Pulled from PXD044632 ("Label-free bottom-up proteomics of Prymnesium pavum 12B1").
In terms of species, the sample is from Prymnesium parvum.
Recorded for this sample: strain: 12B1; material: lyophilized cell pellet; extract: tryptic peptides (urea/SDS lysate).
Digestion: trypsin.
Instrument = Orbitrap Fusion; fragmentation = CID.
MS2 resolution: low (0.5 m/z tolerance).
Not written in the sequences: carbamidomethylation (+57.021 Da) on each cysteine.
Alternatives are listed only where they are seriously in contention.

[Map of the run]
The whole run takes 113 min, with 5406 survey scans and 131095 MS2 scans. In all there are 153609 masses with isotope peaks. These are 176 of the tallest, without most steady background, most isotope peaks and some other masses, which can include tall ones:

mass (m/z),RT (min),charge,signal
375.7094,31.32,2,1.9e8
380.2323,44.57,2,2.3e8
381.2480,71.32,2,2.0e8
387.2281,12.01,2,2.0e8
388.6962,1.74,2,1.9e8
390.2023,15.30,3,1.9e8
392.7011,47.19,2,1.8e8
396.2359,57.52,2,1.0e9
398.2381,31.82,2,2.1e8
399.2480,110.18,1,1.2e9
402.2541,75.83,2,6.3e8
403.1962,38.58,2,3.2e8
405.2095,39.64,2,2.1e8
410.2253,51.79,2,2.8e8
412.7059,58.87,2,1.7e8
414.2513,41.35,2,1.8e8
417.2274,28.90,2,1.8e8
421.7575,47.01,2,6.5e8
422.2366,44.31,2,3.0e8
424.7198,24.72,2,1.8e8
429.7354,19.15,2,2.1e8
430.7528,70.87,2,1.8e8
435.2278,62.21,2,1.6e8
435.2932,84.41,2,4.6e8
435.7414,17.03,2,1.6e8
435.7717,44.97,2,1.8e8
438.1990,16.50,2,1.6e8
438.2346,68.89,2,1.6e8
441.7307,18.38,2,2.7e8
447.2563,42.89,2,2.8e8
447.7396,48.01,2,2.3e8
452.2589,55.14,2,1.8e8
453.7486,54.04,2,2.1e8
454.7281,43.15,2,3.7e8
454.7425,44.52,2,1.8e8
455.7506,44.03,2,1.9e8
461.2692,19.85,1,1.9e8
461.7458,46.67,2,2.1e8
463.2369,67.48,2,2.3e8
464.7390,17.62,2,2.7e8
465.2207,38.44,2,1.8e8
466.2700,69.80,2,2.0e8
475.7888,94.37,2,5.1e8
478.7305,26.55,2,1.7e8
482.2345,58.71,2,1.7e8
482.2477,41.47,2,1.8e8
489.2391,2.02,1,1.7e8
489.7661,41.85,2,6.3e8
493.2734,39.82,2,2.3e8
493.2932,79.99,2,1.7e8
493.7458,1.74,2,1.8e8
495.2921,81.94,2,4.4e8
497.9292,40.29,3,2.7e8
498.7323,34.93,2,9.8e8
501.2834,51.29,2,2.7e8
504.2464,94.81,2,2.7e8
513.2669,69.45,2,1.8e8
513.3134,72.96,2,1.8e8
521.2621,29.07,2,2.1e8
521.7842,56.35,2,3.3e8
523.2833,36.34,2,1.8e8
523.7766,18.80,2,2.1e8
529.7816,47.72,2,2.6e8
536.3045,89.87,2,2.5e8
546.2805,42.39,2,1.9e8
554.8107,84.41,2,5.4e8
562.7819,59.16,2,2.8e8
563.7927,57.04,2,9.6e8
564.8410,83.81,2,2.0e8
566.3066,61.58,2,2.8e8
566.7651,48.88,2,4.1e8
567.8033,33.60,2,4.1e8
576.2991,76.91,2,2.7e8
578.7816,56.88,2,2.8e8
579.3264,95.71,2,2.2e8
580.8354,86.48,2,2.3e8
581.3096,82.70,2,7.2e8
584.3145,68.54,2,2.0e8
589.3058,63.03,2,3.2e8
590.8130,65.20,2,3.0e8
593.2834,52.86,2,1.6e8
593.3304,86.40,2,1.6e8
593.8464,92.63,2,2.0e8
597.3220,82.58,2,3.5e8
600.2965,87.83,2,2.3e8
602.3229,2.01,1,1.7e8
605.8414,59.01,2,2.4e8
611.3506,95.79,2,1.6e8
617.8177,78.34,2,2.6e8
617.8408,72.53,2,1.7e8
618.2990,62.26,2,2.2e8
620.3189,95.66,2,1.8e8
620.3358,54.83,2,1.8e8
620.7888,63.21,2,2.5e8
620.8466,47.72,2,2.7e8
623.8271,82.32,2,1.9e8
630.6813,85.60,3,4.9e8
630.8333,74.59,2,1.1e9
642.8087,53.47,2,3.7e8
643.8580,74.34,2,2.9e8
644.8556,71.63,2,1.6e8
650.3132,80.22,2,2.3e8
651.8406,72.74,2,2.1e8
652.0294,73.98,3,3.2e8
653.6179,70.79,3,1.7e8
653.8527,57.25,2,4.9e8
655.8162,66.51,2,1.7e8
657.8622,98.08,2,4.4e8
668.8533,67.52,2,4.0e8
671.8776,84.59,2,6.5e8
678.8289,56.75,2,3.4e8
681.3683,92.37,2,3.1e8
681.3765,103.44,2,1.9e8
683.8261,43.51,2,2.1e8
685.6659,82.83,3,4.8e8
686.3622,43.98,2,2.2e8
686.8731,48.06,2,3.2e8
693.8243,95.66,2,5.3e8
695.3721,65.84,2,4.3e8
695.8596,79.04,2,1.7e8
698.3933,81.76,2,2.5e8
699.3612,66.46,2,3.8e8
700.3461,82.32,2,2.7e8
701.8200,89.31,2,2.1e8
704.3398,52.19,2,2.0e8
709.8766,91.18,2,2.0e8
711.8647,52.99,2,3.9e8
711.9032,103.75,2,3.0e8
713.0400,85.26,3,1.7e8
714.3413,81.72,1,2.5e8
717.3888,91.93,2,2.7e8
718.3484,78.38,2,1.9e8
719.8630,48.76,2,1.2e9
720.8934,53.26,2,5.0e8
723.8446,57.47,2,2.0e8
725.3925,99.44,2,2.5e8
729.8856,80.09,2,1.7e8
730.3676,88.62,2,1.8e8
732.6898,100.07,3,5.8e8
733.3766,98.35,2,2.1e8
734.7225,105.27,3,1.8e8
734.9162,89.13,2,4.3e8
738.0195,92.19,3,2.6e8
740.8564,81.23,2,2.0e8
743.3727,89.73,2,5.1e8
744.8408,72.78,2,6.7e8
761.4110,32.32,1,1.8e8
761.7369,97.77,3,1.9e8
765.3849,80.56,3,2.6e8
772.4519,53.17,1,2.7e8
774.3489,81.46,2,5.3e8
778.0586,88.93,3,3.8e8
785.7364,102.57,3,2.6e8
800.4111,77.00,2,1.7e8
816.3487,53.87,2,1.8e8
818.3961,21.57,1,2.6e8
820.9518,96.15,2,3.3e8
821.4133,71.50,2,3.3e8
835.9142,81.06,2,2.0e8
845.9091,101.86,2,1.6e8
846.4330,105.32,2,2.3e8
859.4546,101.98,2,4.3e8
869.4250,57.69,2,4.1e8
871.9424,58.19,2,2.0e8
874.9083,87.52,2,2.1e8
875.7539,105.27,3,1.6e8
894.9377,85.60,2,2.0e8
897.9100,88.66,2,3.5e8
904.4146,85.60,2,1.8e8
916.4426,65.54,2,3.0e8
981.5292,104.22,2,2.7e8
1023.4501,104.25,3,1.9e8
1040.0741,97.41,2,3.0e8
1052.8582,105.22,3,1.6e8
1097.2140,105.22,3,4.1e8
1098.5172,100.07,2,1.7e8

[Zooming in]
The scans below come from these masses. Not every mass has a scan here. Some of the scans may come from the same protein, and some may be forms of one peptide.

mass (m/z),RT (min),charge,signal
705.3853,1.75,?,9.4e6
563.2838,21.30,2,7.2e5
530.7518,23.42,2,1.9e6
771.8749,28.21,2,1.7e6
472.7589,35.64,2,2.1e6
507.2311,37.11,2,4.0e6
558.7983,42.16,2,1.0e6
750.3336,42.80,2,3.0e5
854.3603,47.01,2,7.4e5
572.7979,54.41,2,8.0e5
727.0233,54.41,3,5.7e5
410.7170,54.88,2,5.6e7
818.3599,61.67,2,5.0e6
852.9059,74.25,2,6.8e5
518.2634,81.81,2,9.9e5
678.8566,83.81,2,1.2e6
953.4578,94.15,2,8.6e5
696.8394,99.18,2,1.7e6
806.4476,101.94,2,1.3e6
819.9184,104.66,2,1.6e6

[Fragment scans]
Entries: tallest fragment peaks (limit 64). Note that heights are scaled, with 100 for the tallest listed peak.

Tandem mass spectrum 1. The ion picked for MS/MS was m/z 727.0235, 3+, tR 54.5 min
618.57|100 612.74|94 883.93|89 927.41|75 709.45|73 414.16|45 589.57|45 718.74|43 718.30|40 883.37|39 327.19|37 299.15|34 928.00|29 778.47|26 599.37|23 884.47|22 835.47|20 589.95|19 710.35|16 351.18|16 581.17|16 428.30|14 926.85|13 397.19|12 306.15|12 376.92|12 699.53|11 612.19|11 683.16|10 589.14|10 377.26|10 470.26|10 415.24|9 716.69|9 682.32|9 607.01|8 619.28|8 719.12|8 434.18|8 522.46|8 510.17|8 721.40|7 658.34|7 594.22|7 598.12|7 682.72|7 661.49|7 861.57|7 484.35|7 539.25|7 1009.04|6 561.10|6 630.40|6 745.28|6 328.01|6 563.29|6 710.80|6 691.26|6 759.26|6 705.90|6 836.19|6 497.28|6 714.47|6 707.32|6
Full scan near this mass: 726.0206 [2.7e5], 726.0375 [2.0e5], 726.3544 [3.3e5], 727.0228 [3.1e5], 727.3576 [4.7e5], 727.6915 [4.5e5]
Top candidate: YYSPGGPTGLAPHGAAGQPPQR
Confidence: probable, 90%
From: Xanthine dehydrogenase (AB1Y20_008091, A0AB34ITR4)
Assignments: 299.15 [a2], 327.19 [b2], 377.26 [y7++], 414.16 [b3], 415.24 [b3 M+1], 497.28 [y4], 581.17 [b12++], 589.57 [y19+++], 618.57 [y20+++], 682.32 [y6], 883.93 [y19++], 927.41 [y20++]

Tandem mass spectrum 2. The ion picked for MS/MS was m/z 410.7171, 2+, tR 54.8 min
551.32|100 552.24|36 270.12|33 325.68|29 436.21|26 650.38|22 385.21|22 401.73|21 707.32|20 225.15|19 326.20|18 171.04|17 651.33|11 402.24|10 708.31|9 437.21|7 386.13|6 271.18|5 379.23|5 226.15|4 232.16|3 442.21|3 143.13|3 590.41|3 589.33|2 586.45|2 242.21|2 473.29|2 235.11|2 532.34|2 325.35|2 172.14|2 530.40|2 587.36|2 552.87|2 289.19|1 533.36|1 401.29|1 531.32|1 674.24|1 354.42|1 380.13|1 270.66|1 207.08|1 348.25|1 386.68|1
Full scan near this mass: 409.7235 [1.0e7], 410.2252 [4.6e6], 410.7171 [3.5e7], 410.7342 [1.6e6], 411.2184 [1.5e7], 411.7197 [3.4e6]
Top candidate: VGLDFNR
Confidence: uncertain, 50%
From: Uncharacterized protein (AB1Y20_002463, A0AB34J917), if the peptide is right
Assignments: 242.21 [a3], 270.12 [b3], 385.21 [b4], 386.13 [b4 M+1], 401.73 [p-H2O++], 436.21 [y3], 437.21 [y3 M+1], 551.32 [y4], 552.24 [y4 M+1]

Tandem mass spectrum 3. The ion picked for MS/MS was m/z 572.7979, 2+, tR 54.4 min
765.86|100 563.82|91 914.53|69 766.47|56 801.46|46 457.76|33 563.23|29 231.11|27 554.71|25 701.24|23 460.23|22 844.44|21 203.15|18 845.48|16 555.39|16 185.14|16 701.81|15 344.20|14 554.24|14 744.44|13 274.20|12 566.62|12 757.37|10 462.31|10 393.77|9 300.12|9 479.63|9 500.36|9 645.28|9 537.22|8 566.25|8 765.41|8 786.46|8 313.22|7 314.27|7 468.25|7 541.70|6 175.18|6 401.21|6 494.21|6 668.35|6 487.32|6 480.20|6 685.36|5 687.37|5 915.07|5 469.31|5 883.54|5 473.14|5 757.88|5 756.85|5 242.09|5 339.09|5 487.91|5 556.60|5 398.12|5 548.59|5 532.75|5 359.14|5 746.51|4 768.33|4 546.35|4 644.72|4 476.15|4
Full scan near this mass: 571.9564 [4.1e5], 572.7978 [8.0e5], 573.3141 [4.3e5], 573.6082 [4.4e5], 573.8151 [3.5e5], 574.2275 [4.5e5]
Top candidate: TELGGNLGEVR
Confidence: secure, 99%
From: NIPSNAP domain-containing protein (AB1Y20_009414, A0AB34K4I8)
Assignments: 175.18 [y1], 203.15 [a2], 231.11 [b2], 274.20 [y2], 344.20 [b3], 401.21 [b4], 457.76 [y9++], 460.23 [y4], 554.24 [b6-H2O], 555.39 [y5-H2O], 563.82 [p-H2O++], 668.35 [b7-NH3], 685.36 [b7], 687.37 [y6], 744.44 [y7], 801.46 [y8], 914.53 [y9]

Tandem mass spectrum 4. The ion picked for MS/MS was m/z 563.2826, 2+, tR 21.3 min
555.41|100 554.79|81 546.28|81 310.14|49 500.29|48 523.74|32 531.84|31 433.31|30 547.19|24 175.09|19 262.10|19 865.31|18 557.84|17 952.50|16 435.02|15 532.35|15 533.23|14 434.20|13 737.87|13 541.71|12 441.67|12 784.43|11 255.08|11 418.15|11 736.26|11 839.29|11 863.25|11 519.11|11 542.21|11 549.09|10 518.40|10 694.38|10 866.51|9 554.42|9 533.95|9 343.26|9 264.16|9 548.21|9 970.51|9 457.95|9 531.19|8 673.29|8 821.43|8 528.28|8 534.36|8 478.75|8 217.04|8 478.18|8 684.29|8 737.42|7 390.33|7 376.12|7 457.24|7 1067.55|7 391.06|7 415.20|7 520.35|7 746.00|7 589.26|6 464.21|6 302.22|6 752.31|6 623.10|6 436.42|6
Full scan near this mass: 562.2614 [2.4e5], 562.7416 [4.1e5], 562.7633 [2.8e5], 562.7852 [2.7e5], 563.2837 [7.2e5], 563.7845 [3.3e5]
Top candidate: RMFVCSGLR
Confidence: uncertain, 60%
From: Uncharacterized protein (AB1Y20_008046, A0AB34ISK7), if the peptide is right
Assignments: 175.09 [y1], 415.20 [y4-NH3], 418.15 [b3-NH3], 435.02 [b3], 554.42 [p-H2O++], 673.29 [y6-H2O], 694.38 [b5], 821.43 [b7-NH3 or y7-NH3], 952.50 [y8-NH3]

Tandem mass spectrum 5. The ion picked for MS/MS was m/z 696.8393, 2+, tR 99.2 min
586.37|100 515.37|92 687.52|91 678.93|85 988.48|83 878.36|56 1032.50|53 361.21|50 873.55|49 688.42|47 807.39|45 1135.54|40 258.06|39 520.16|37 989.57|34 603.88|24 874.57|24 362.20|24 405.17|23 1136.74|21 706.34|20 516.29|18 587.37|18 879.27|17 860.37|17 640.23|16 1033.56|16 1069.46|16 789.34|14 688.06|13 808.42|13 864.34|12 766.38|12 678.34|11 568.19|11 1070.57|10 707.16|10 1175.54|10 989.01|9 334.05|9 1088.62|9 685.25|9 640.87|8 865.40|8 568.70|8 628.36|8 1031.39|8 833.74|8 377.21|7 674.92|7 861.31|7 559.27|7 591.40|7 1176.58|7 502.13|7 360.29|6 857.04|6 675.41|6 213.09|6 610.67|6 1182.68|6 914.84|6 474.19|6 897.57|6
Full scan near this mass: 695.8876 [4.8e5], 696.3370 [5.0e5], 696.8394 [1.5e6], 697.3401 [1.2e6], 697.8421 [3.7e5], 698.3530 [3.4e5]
Top candidate: DAAFDWTAPLSAK
Confidence: secure, 99%
From: Enoyl-CoA hydratase (AB1Y20_010437, A0AB34IS93)
Assignments: 258.06 [b3], 377.21 [a4], 405.17 [b4], 502.13 [b5-H2O], 515.37 [y5], 516.29 [y5 M+1], 520.16 [b5], 559.27 [y10-H2O++], 586.37 [y6], 587.37 [y6 M+1], 603.88 [y11++], 678.34 [a6], 687.52 [y7], 688.06 [p-H2O++], 706.34 [b6], 707.16 [b6 M+1], 789.34 [b7-H2O], 807.39 [b7], 808.42 [b7 M+1], 860.37 [b8-H2O], 861.31 [b8-H2O M+1], 873.55 [y8], 874.57 [y8 M+1], 878.36 [b8], 879.27 [b8 M+1], 988.48 [y9], 1088.62 [b10], 1135.54 [y10], 1175.54 [b11], 1176.58 [b11 M+1]

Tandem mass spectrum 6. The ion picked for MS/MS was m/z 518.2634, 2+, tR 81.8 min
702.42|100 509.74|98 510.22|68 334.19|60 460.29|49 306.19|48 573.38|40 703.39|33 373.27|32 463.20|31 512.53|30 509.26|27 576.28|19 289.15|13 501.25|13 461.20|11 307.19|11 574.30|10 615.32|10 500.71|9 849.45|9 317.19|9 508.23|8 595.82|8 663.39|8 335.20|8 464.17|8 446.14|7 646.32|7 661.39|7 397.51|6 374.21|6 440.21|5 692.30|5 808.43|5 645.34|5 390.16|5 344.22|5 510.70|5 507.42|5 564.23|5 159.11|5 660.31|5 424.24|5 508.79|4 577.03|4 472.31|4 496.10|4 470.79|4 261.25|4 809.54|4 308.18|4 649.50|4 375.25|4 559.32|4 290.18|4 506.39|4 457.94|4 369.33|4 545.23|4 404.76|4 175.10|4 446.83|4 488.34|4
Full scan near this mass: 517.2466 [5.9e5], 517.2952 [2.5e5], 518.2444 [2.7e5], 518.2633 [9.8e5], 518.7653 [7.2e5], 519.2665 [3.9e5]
Top candidate: WFELSPTR
Confidence: secure, 99%
From: PH domain-containing protein (AB1Y20_005784, A0AB34IZU9)
Assignments: 175.10 [y1], 306.19 [a2], 317.19 [b2-NH3], 334.19 [b2], 373.27 [y3], 374.21 [y3 M+1], 460.29 [y4], 461.20 [y4 M+1], 463.20 [b3], 464.17 [b3 M+1], 509.26 [p-H2O++], 510.22 [p-NH3++], 573.38 [y5], 574.30 [y5 M+1], 576.28 [b4], 645.34 [b5-H2O], 663.39 [b5], 702.42 [y6], 703.39 [y6 M+1], 849.45 [y7]

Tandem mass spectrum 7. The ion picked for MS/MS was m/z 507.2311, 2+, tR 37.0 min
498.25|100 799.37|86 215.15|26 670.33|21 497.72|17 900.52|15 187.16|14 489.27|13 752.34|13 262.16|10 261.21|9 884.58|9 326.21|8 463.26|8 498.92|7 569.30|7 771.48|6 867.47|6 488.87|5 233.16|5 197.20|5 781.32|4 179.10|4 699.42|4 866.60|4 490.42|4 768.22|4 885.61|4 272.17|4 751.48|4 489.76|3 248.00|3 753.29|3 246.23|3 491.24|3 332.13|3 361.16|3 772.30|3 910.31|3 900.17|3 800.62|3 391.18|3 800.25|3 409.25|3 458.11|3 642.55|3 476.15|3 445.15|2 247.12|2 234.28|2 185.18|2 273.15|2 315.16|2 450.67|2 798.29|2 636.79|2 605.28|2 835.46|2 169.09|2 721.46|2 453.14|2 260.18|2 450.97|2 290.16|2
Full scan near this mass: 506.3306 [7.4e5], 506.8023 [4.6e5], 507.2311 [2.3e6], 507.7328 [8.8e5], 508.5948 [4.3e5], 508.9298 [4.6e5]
Top candidate: LTETCFDK
Confidence: secure, 99%
From: Mitochondrial import inner membrane translocase subunit (AB1Y20_009533, A0AB34K468)
Assignments: 187.16 [a2], 197.20 [b2-H2O], 215.15 [b2], 262.16 [y2], 326.21 [b3-H2O], 409.25 [y3], 498.25 [p-H2O++], 569.30 [y4], 605.28 [b5], 670.33 [y5], 752.34 [b6], 753.29 [b6 M+1], 781.32 [y6-H2O], 799.37 [y6], 800.25 [y6 M+1], 867.47 [b7], 900.52 [y7]

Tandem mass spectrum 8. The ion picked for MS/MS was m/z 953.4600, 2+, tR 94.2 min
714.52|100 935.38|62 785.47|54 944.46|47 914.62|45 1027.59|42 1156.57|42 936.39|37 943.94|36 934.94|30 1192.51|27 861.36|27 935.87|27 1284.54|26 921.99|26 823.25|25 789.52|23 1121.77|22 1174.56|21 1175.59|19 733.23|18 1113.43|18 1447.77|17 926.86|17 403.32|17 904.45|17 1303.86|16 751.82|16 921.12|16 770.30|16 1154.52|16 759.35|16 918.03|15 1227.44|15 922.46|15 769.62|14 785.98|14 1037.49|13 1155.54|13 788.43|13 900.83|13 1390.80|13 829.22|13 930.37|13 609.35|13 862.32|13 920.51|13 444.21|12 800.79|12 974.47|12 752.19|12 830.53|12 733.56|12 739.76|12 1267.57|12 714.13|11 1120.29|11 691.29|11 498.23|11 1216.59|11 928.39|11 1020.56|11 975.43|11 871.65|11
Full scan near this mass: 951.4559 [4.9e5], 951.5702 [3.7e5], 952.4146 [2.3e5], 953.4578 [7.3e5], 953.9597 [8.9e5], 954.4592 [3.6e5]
Top candidate: DAGNTGSFELEAPLTVER
Confidence: secure, 99%
From: Xanthine dehydrogenase (AB1Y20_008091, A0AB34ITR4)
Assignments: 403.32 [y3], 498.23 [b6-H2O], 714.52 [y6], 733.23 [b8-NH3], 785.47 [y7], 861.36 [b9-H2O], 914.62 [y8], 944.46 [p-H2O++], 974.47 [b10-H2O], 1027.59 [y9], 1156.57 [y10], 1174.56 [b12-H2O], 1175.59 [b12-H2O M+1], 1192.51 [b12], 1303.86 [y11], 1390.80 [y12], 1447.77 [y13]

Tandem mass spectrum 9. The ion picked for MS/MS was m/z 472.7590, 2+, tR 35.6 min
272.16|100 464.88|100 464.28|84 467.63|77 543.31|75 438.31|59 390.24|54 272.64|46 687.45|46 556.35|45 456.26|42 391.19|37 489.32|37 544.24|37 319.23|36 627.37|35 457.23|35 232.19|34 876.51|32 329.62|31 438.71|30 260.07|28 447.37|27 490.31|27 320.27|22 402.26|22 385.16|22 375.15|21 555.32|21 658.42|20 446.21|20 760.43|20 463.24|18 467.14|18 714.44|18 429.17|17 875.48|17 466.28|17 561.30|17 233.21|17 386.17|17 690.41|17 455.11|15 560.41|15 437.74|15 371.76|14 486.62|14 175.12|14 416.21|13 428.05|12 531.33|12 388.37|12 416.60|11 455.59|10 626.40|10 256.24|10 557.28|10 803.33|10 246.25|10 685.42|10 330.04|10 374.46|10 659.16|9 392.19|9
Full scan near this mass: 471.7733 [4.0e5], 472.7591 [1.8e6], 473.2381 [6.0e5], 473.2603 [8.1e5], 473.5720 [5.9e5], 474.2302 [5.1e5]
Top candidate: AALEAVASGR
Confidence: secure, 99%
From: Gfo/Idh/MocA-like oxidoreductase N-terminal domain-containing protein (AB1Y20_002626, A0AB34J9M0)
Assignments: 175.12 [y1], 232.19 [y2], 256.24 [b3], 319.23 [y3], 385.16 [b4], 390.24 [y4], 438.31 [b5-H2O], 456.26 [b5], 489.32 [y5], 555.32 [b6], 560.41 [y6], 626.40 [b7], 685.42 [a8]

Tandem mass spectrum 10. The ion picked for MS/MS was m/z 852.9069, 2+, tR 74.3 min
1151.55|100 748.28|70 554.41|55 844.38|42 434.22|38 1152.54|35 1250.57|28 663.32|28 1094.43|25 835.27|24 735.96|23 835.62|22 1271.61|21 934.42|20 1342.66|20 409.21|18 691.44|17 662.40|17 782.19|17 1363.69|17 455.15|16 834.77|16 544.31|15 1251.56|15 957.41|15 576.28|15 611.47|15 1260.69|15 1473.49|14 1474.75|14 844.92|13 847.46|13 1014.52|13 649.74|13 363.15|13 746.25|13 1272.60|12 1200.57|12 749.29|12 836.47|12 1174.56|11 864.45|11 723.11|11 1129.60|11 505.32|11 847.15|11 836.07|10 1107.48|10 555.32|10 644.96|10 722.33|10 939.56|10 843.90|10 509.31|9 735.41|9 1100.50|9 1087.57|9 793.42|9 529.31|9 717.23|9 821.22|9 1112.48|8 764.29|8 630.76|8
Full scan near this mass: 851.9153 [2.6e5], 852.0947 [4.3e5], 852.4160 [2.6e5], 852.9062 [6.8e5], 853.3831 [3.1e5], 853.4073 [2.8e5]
Top candidate: AAAQLVGCSVGDAAAMGR
Confidence: secure, 99%
From: Xanthine dehydrogenase (AB1Y20_008091, A0AB34ITR4)
Assignments: 363.15 [y3], 434.22 [y4], 455.15 [b5], 505.32 [y5], 554.41 [b6], 555.32 [b6 M+1], 576.28 [y6], 611.47 [b7], 691.44 [y7], 748.28 [y8], 749.29 [y8 M+1], 844.38 [p-H2O++], 847.46 [y9], 934.42 [y10], 939.56 [b10-H2O], 957.41 [b10], 1014.52 [b11], 1094.43 [y11], 1112.48 [b12-NH3], 1129.60 [b12], 1151.55 [y12], 1152.54 [y12 M+1], 1200.57 [b13], 1250.57 [y13], 1251.56 [y13 M+1], 1271.61 [b14], 1272.60 [b14 M+1], 1342.66 [b15], 1363.69 [y14]

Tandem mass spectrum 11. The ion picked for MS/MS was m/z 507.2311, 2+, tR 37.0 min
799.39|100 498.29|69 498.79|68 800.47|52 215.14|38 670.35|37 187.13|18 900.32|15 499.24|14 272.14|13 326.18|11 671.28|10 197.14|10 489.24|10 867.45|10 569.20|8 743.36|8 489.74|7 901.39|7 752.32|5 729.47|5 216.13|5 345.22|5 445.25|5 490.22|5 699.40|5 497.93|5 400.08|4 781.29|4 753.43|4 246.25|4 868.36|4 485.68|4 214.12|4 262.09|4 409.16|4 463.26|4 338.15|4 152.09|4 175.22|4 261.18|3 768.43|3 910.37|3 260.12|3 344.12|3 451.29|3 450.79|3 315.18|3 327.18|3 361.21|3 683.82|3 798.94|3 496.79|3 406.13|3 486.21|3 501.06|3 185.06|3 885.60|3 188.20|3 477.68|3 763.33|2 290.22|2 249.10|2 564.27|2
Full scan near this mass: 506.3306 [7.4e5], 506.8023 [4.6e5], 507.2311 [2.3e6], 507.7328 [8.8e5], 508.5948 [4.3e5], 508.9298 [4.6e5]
Same precursor as scan 7 and at about the same time. The peaks in common include that scan's b6, b7, y2, y3, y4, y5, y6 and y7.
Top candidate: LTETCFDK
Confidence: secure, 99%
From: Mitochondrial import inner membrane translocase subunit (AB1Y20_009533, A0AB34K468)
Assignments: 187.13 [a2], 197.14 [b2-H2O], 215.14 [b2], 262.09 [y2], 326.18 [b3-H2O], 344.12 [b3], 409.16 [y3], 445.25 [b4], 498.29 [p-H2O++], 569.20 [y4], 670.35 [y5], 671.28 [y5 M+1], 752.32 [b6], 781.29 [y6-H2O], 799.39 [y6], 800.47 [y6 M+1], 867.45 [b7], 868.36 [b7 M+1], 900.32 [y7], 901.39 [y7 M+1]

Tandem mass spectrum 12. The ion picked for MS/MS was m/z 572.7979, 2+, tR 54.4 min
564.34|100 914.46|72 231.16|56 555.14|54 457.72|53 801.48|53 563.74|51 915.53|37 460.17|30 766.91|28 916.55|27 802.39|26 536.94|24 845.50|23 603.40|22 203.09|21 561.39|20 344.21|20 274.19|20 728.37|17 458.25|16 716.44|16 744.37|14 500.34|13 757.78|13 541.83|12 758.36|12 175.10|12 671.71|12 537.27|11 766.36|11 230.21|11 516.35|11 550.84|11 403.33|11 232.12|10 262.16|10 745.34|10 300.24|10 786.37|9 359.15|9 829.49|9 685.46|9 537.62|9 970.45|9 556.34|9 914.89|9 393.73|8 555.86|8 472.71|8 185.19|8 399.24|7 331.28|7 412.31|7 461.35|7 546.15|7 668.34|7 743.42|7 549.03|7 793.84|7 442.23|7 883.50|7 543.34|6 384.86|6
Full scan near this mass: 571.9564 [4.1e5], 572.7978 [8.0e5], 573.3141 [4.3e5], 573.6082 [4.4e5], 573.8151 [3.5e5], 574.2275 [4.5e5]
The same precursor as scan 3 and at about the same time. Recurring here: scan 3's b7, y1, y2, y4, y7, y8, y9 and y9++.
Top candidate: TELGGNLGEVR
Confidence: secure, 99%
From: NIPSNAP domain-containing protein (AB1Y20_009414, A0AB34K4I8)
Assignments: 175.10 [y1], 203.09 [a2], 231.16 [b2], 274.19 [y2], 344.21 [b3], 403.33 [y3], 442.23 [y4-H2O], 457.72 [y9++], 458.25 [b5], 460.17 [y4], 461.35 [y4 M+1], 563.74 [p-H2O++], 668.34 [b7-NH3], 685.46 [b7], 744.37 [y7], 801.48 [y8], 802.39 [y8 M+1], 914.46 [y9], 970.45 [b10]

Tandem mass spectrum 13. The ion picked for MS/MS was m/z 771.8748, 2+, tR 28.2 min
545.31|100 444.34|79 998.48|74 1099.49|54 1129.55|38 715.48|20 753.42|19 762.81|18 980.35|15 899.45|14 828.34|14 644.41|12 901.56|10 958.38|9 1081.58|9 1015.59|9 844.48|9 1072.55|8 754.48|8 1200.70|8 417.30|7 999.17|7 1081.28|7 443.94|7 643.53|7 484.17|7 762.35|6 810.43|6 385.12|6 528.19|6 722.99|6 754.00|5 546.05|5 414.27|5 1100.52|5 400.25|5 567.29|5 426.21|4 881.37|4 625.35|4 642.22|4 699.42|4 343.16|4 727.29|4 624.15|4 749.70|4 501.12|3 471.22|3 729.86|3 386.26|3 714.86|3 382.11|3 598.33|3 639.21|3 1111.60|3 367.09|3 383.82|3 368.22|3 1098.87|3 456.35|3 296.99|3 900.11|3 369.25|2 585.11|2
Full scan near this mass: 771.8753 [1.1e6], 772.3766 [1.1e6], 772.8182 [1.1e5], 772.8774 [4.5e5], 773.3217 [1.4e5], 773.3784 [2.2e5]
Top candidate: AAEAAGGGGGEAVTPTAR
Confidence: secure, 99%
From: Gfo/Idh/MocA-like oxidoreductase N-terminal domain-containing protein (AB1Y20_002626, A0AB34J9M0)
Assignments: 343.16 [b4], 414.27 [b5], 426.21 [y4-H2O], 444.34 [y4], 471.22 [b6], 545.31 [y5], 567.29 [b8-H2O], 642.22 [b9], 644.41 [y6], 699.42 [b10], 715.48 [y7], 762.81 [p-H2O++], 810.43 [b11-H2O], 828.34 [b11], 844.48 [y8], 881.37 [b12-H2O], 899.45 [b12], 901.56 [y9], 958.38 [y10], 980.35 [b13-H2O], 998.48 [b13], 1015.59 [y11], 1072.55 [y12], 1081.58 [b14-H2O], 1099.49 [b14], 1100.52 [b14 M+1], 1111.60 [y13-H2O], 1129.55 [y13], 1200.70 [y14]

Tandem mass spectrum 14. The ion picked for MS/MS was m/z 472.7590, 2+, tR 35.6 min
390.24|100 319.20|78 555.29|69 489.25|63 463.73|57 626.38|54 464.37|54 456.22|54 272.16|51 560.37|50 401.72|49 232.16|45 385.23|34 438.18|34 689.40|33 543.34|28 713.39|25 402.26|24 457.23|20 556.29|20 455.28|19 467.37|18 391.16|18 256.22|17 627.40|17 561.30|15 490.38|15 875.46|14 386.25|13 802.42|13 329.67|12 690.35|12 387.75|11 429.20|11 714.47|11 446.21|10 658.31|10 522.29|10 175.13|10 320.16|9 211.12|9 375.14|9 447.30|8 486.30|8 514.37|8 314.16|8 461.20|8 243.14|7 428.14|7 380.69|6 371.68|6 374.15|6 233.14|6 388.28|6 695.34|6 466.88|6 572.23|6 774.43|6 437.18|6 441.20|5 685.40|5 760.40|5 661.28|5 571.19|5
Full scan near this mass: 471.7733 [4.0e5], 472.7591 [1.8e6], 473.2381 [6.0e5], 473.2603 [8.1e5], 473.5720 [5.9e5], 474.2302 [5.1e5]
The same precursor as scan 9 and at about the same time. Recurring here: scan 9's b6, b7, y1, y2, y3, y4, y5 and y6.
Top candidate: AALEAVASGR
Confidence: secure, 99%
From: Gfo/Idh/MocA-like oxidoreductase N-terminal domain-containing protein (AB1Y20_002626, A0AB34J9M0)
Assignments: 175.13 [y1], 232.16 [y2], 256.22 [b3], 319.20 [y3], 385.23 [b4], 390.24 [y4], 391.16 [y4 M+1], 401.72 [y8++], 437.18 [y9++], 456.22 [b5], 457.23 [b5 M+1], 463.73 [p-H2O++], 489.25 [y5], 490.38 [y5 M+1], 543.34 [y6-NH3], 555.29 [b6], 556.29 [b6 M+1], 560.37 [y6], 561.30 [y6 M+1], 626.38 [b7], 627.40 [b7 M+1], 685.40 [a8], 689.40 [y7], 690.35 [y7 M+1], 695.34 [b8-H2O], 713.39 [b8], 714.47 [b8 M+1], 802.42 [y8]

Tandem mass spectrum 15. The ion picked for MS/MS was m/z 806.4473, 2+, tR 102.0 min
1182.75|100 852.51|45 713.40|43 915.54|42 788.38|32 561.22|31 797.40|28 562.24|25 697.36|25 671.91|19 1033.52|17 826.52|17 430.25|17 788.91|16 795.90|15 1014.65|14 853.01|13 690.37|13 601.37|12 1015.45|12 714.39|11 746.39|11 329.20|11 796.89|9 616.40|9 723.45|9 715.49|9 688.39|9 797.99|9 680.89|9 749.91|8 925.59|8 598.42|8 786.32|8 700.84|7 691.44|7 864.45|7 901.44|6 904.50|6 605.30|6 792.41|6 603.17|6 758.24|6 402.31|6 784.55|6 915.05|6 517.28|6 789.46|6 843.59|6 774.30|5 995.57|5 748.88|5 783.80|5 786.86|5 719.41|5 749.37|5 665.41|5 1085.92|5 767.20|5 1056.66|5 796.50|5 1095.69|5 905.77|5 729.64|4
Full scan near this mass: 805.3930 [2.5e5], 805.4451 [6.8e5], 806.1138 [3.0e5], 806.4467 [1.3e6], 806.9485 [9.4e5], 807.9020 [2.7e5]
Top candidate: LGVCPAVISVVCLPK
Confidence: secure, 99%
From: Enoyl-CoA hydratase (AB1Y20_010437, A0AB34IS93)
Assignments: 402.31 [a4], 430.25 [b4], 517.28 [y4], 616.40 [y5], 671.91 [y12++], 697.36 [b7], 715.49 [y6], 749.91 [y14++], 784.55 [y7-H2O], 792.41 [b8-H2O], 797.40 [p-H2O++], 915.54 [y8], 1014.65 [y9], 1095.69 [b11], 1182.75 [y11]

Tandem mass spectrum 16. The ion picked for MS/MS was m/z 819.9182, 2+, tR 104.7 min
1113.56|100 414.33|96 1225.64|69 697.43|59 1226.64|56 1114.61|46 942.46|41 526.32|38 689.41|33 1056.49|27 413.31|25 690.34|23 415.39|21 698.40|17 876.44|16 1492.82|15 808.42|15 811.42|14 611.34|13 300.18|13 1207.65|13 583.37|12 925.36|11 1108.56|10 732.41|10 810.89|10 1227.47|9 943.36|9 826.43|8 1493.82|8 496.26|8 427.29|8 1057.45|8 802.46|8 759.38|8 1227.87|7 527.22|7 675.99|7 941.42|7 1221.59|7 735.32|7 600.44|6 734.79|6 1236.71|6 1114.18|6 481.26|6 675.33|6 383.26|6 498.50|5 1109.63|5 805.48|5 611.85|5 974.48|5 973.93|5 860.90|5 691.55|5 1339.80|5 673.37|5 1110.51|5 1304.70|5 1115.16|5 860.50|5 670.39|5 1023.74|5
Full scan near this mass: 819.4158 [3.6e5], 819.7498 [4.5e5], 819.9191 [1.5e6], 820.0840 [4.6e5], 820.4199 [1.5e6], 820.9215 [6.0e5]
Top candidate: AVELLGDDEPWPGLK
Confidence: secure, 99%
From: DUF1995 domain-containing protein (AB1Y20_000590, A0AB34K5A6)
Assignments: 300.18 [b3], 413.31 [b4], 414.33 [y4], 415.39 [y4 M+1], 498.50 [a5], 526.32 [b5], 527.22 [b5 M+1], 583.37 [b6], 600.44 [y5], 697.43 [y6], 698.40 [b7], 808.42 [y7-H2O], 810.89 [p-H2O++], 826.43 [y7], 941.42 [y8], 942.46 [b9], 943.36 [b9 M+1], 1056.49 [y9], 1057.45 [y9 M+1], 1113.56 [y10], 1207.65 [b11-H2O], 1225.64 [b11], 1226.64 [y11], 1227.47 [y11 M+1], 1304.70 [b12-H2O], 1339.80 [y12], 1492.82 [b14], 1493.82 [b14 M+1]

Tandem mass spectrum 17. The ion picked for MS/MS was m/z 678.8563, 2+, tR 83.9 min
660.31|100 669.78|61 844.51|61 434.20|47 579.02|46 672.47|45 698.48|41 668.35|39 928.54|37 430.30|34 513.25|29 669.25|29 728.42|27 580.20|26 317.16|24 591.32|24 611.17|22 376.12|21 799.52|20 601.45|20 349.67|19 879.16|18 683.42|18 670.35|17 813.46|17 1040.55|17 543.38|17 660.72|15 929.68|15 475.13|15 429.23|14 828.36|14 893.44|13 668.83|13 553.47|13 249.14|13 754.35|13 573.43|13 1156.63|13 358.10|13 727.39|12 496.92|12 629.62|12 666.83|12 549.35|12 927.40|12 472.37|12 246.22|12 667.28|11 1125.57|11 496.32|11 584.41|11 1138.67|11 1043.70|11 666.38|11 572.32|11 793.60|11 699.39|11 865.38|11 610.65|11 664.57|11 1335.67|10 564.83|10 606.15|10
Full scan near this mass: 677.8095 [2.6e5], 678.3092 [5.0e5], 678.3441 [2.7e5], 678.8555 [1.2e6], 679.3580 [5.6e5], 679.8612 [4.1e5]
Top candidate: AELDEANALLAAR
Confidence: secure, 99%
From: Uncharacterized protein (AB1Y20_020173, A0AB34JWN3)
Assignments: 246.22 [y2], 317.16 [y3], 429.23 [b4], 430.30 [y4], 543.38 [y5], 579.02 [y11++], 669.78 [p-H2O++], 728.42 [y7], 799.52 [y8], 927.40 [b9], 928.54 [y9], 929.68 [y9 M+1], 1040.55 [b10], 1043.70 [y10], 1138.67 [y11-H2O], 1156.63 [y11]

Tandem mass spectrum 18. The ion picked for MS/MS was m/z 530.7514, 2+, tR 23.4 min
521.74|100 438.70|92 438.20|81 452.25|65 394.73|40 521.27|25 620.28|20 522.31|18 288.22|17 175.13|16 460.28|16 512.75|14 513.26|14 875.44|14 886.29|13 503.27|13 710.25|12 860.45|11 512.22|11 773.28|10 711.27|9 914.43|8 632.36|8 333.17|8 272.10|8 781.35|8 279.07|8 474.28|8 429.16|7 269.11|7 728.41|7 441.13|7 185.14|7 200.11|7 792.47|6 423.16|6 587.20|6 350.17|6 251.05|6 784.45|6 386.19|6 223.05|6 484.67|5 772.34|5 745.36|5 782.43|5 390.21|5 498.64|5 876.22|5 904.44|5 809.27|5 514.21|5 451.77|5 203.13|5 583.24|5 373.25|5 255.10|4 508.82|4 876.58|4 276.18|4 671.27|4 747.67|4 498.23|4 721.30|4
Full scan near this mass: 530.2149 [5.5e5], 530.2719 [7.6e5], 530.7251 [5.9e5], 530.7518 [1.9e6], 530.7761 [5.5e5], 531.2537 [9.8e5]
Top candidate: no reliable match

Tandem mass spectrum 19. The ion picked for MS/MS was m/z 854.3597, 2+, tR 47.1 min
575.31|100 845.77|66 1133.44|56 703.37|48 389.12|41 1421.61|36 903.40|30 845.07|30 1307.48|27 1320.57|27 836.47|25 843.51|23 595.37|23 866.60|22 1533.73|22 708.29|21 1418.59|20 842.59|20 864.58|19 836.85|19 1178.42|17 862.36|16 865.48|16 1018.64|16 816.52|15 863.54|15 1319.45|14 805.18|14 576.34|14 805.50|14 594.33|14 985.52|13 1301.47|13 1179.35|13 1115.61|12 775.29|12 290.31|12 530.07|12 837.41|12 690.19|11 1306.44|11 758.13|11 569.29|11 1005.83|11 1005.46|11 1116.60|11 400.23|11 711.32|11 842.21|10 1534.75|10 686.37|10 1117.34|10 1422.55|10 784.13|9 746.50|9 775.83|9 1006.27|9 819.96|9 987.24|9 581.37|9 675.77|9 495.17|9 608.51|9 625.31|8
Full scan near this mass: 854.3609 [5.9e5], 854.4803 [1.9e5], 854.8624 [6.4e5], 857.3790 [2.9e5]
Top candidate: SAQDQCDSLQGEVDR
Confidence: secure, 99%
From: C2 NT-type domain-containing protein (AB1Y20_021771, A0AB34JME7)
Assignments: 290.31 [y2], 389.12 [y3], 530.07 [b5], 575.31 [y5], 576.34 [y5 M+1], 686.37 [y6-NH3], 690.19 [b6], 703.37 [y6], 711.32 [y12++], 775.29 [y13++], 805.18 [b7], 816.52 [y7], 845.77 [p-H2O++], 903.40 [y8], 1005.46 [b9], 1018.64 [y9], 1133.44 [b10], 1178.42 [y10], 1179.35 [y10 M+1], 1301.47 [b12-H2O], 1306.44 [y11], 1319.45 [b12], 1418.59 [b13], 1421.61 [y12], 1422.55 [y12 M+1], 1533.73 [b14], 1534.75 [b14 M+1]

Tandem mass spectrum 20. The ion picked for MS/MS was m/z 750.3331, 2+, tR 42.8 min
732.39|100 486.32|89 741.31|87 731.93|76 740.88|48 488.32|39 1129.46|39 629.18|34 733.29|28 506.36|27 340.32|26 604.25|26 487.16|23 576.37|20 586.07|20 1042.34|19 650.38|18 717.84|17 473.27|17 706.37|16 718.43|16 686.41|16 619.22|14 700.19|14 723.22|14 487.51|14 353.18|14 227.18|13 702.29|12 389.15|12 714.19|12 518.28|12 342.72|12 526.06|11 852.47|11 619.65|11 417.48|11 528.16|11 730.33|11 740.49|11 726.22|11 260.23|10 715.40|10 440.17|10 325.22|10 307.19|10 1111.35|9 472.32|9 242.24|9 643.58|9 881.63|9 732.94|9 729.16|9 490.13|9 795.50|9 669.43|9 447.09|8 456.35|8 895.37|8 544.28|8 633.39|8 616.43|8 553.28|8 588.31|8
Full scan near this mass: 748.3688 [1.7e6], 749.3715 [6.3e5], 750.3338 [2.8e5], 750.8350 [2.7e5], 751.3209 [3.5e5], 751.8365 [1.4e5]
Top candidate: ELQSFM[Oxidation]ETENQK
Confidence: secure, 99%
From: Mitochondrial import inner membrane translocase subunit (AB1Y20_009533, A0AB34K468)
Assignments: 353.18 [b3-H2O], 389.15 [y3], 440.17 [b4-H2O], 518.28 [y4], 588.31 [b5-NH3], 619.22 [y5], 629.18 [y10++], 730.33 [y6-H2O], 741.31 [p-H2O++], 895.37 [y7], 1042.34 [y8], 1111.35 [b9], 1129.46 [y9]

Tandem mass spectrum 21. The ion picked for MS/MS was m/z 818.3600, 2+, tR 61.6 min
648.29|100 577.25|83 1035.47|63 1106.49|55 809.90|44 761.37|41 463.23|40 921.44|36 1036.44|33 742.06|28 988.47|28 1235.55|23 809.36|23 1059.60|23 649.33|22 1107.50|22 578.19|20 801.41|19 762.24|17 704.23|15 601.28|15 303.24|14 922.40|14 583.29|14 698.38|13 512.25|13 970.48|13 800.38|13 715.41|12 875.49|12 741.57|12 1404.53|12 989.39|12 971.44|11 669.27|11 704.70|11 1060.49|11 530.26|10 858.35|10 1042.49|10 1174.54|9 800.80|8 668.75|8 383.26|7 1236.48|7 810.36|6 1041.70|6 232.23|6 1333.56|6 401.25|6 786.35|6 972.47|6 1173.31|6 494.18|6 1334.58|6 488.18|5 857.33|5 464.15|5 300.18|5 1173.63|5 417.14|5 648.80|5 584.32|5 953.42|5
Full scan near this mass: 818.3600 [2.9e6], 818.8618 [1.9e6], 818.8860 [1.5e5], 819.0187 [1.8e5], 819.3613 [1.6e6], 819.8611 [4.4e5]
Top candidate: LDATEANCIANCAGR
Confidence: secure, 99%
From: Mitochondrial import inner membrane translocase subunit (AB1Y20_009533, A0AB34K468)
Assignments: 232.23 [y2], 300.18 [b3], 303.24 [y3], 383.26 [b4-H2O], 401.25 [b4], 463.23 [y4], 464.15 [y4 M+1], 512.25 [b5-H2O], 530.26 [b5], 577.25 [y5], 578.19 [y5 M+1], 583.29 [b6-H2O], 601.28 [b6], 648.29 [y6], 669.27 [y12++], 698.38 [b7-NH3], 704.23 [y13++], 715.41 [b7], 761.37 [y7], 762.24 [y7 M+1], 809.36 [p-H2O++], 857.33 [b8-H2O], 858.35 [b8-NH3], 875.49 [b8], 921.44 [y8], 922.40 [y8 M+1], 970.48 [b9-H2O], 988.47 [b9], 989.39 [b9 M+1], 1035.47 [y9], 1036.44 [y9 M+1], 1042.49 [b10-NH3], 1059.60 [b10], 1060.49 [b10 M+1], 1106.49 [y10], 1107.50 [y10 M+1], 1173.63 [b11], 1235.55 [y11], 1236.48 [y11 M+1], 1333.56 [b12], 1334.58 [b12 M+1], 1404.53 [b13]

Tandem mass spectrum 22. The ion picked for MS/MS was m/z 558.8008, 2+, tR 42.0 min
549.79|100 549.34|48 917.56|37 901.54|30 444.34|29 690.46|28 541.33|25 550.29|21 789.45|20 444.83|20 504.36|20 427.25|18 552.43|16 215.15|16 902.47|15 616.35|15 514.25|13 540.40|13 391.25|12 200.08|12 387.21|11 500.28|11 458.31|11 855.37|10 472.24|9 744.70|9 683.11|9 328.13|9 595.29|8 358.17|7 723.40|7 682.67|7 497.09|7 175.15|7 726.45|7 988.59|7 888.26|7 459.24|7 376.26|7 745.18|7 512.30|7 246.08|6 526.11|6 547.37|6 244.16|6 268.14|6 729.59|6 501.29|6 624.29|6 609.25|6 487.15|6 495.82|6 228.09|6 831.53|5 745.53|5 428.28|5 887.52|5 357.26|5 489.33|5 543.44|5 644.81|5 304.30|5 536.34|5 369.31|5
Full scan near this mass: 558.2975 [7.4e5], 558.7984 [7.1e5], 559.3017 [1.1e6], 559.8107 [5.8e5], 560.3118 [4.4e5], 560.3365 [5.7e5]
Top candidate: AQQVSVLSER
Confidence: secure, 99%
From: Uncharacterized protein (AB1Y20_010305, A0AB34K935)
Assignments: 175.15 [y1], 200.08 [b2], 304.30 [y2], 328.13 [b3], 391.25 [y3], 427.25 [b4], 428.28 [b4 M+1], 504.36 [y4], 514.25 [b5], 549.79 [p-H2O++], 595.29 [b6-H2O], 690.46 [y6], 726.45 [b7], 789.45 [y7], 917.56 [y8]

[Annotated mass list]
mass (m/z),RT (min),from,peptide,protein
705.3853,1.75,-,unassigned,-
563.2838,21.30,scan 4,RMFVCSGLR (uncertain),"Uncharacterized protein (A0AB34ISK7), if the peptide is right"
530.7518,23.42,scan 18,unassigned,-
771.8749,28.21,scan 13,AAEAAGGGGGEAVTPTAR,Gfo/Idh/MocA-like oxidoreductase N-terminal domain-containing protein (A0AB34J9M0)
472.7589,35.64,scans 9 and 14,AALEAVASGR,Gfo/Idh/MocA-like oxidoreductase N-terminal domain-containing protein (A0AB34J9M0)
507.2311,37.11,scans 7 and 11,LTETCFDK,Mitochondrial import inner membrane translocase subunit (A0AB34K468)
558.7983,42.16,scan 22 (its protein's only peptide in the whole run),AQQVSVLSER,Uncharacterized protein (A0AB34K935) (rests on one peptide)
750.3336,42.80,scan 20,ELQSFM[Oxidation]ETENQK,Mitochondrial import inner membrane translocase subunit (A0AB34K468)
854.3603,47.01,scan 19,SAQDQCDSLQGEVDR,C2 NT-type domain-containing protein (A0AB34JME7)
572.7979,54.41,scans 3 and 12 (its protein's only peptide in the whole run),TELGGNLGEVR,NIPSNAP domain-containing protein (A0AB34K4I8) (rests on one peptide)
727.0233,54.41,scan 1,YYSPGGPTGLAPHGAAGQPPQR,Xanthine dehydrogenase (A0AB34ITR4)
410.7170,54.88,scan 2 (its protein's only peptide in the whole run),VGLDFNR (only a guess),"Uncharacterized protein (A0AB34J917), if the peptide is right (rests on one peptide)"
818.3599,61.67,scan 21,LDATEANCIANCAGR,Mitochondrial import inner membrane translocase subunit (A0AB34K468)
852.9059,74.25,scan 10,AAAQLVGCSVGDAAAMGR,Xanthine dehydrogenase (A0AB34ITR4)
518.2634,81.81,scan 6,WFELSPTR,PH domain-containing protein (A0AB34IZU9)
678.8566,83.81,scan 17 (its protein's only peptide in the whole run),AELDEANALLAAR,Uncharacterized protein (A0AB34JWN3) (rests on one peptide)
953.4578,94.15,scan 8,DAGNTGSFELEAPLTVER,Xanthine dehydrogenase (A0AB34ITR4)
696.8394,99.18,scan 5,DAAFDWTAPLSAK,Enoyl-CoA hydratase (A0AB34IS93)
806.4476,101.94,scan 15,LGVCPAVISVVCLPK,Enoyl-CoA hydratase (A0AB34IS93)
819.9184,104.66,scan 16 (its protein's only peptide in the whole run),AVELLGDDEPWPGLK,DUF1995 domain-containing protein (A0AB34K5A6) (rests on one peptide)

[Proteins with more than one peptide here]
- Scans 1, 8 and 10: 3 peptides of Xanthine dehydrogenase (AB1Y20_008091, A0AB34ITR4). These scans cover residues 362-383, 579-596 and 1433-1450 of its 1465 residues.
- Scans 5 and 15: 2 peptides of Enoyl-CoA hydratase (AB1Y20_010437, A0AB34IS93). These scans cover residues 176-190 and 261-273 of its 307 residues.
- Scans 7, 11, 20 and 21: 3 peptides of Mitochondrial import inner membrane translocase subunit (AB1Y20_009533, A0AB34K468). These scans cover residues 12-23, 33-40 and 49-63 of its 82 residues.
- Scans 9, 13 and 14: 2 peptides of Gfo/Idh/MocA-like oxidoreductase N-terminal domain-containing protein (AB1Y20_002626, A0AB34J9M0). These scans cover residues 147-156 and 286-303 of its 384 residues.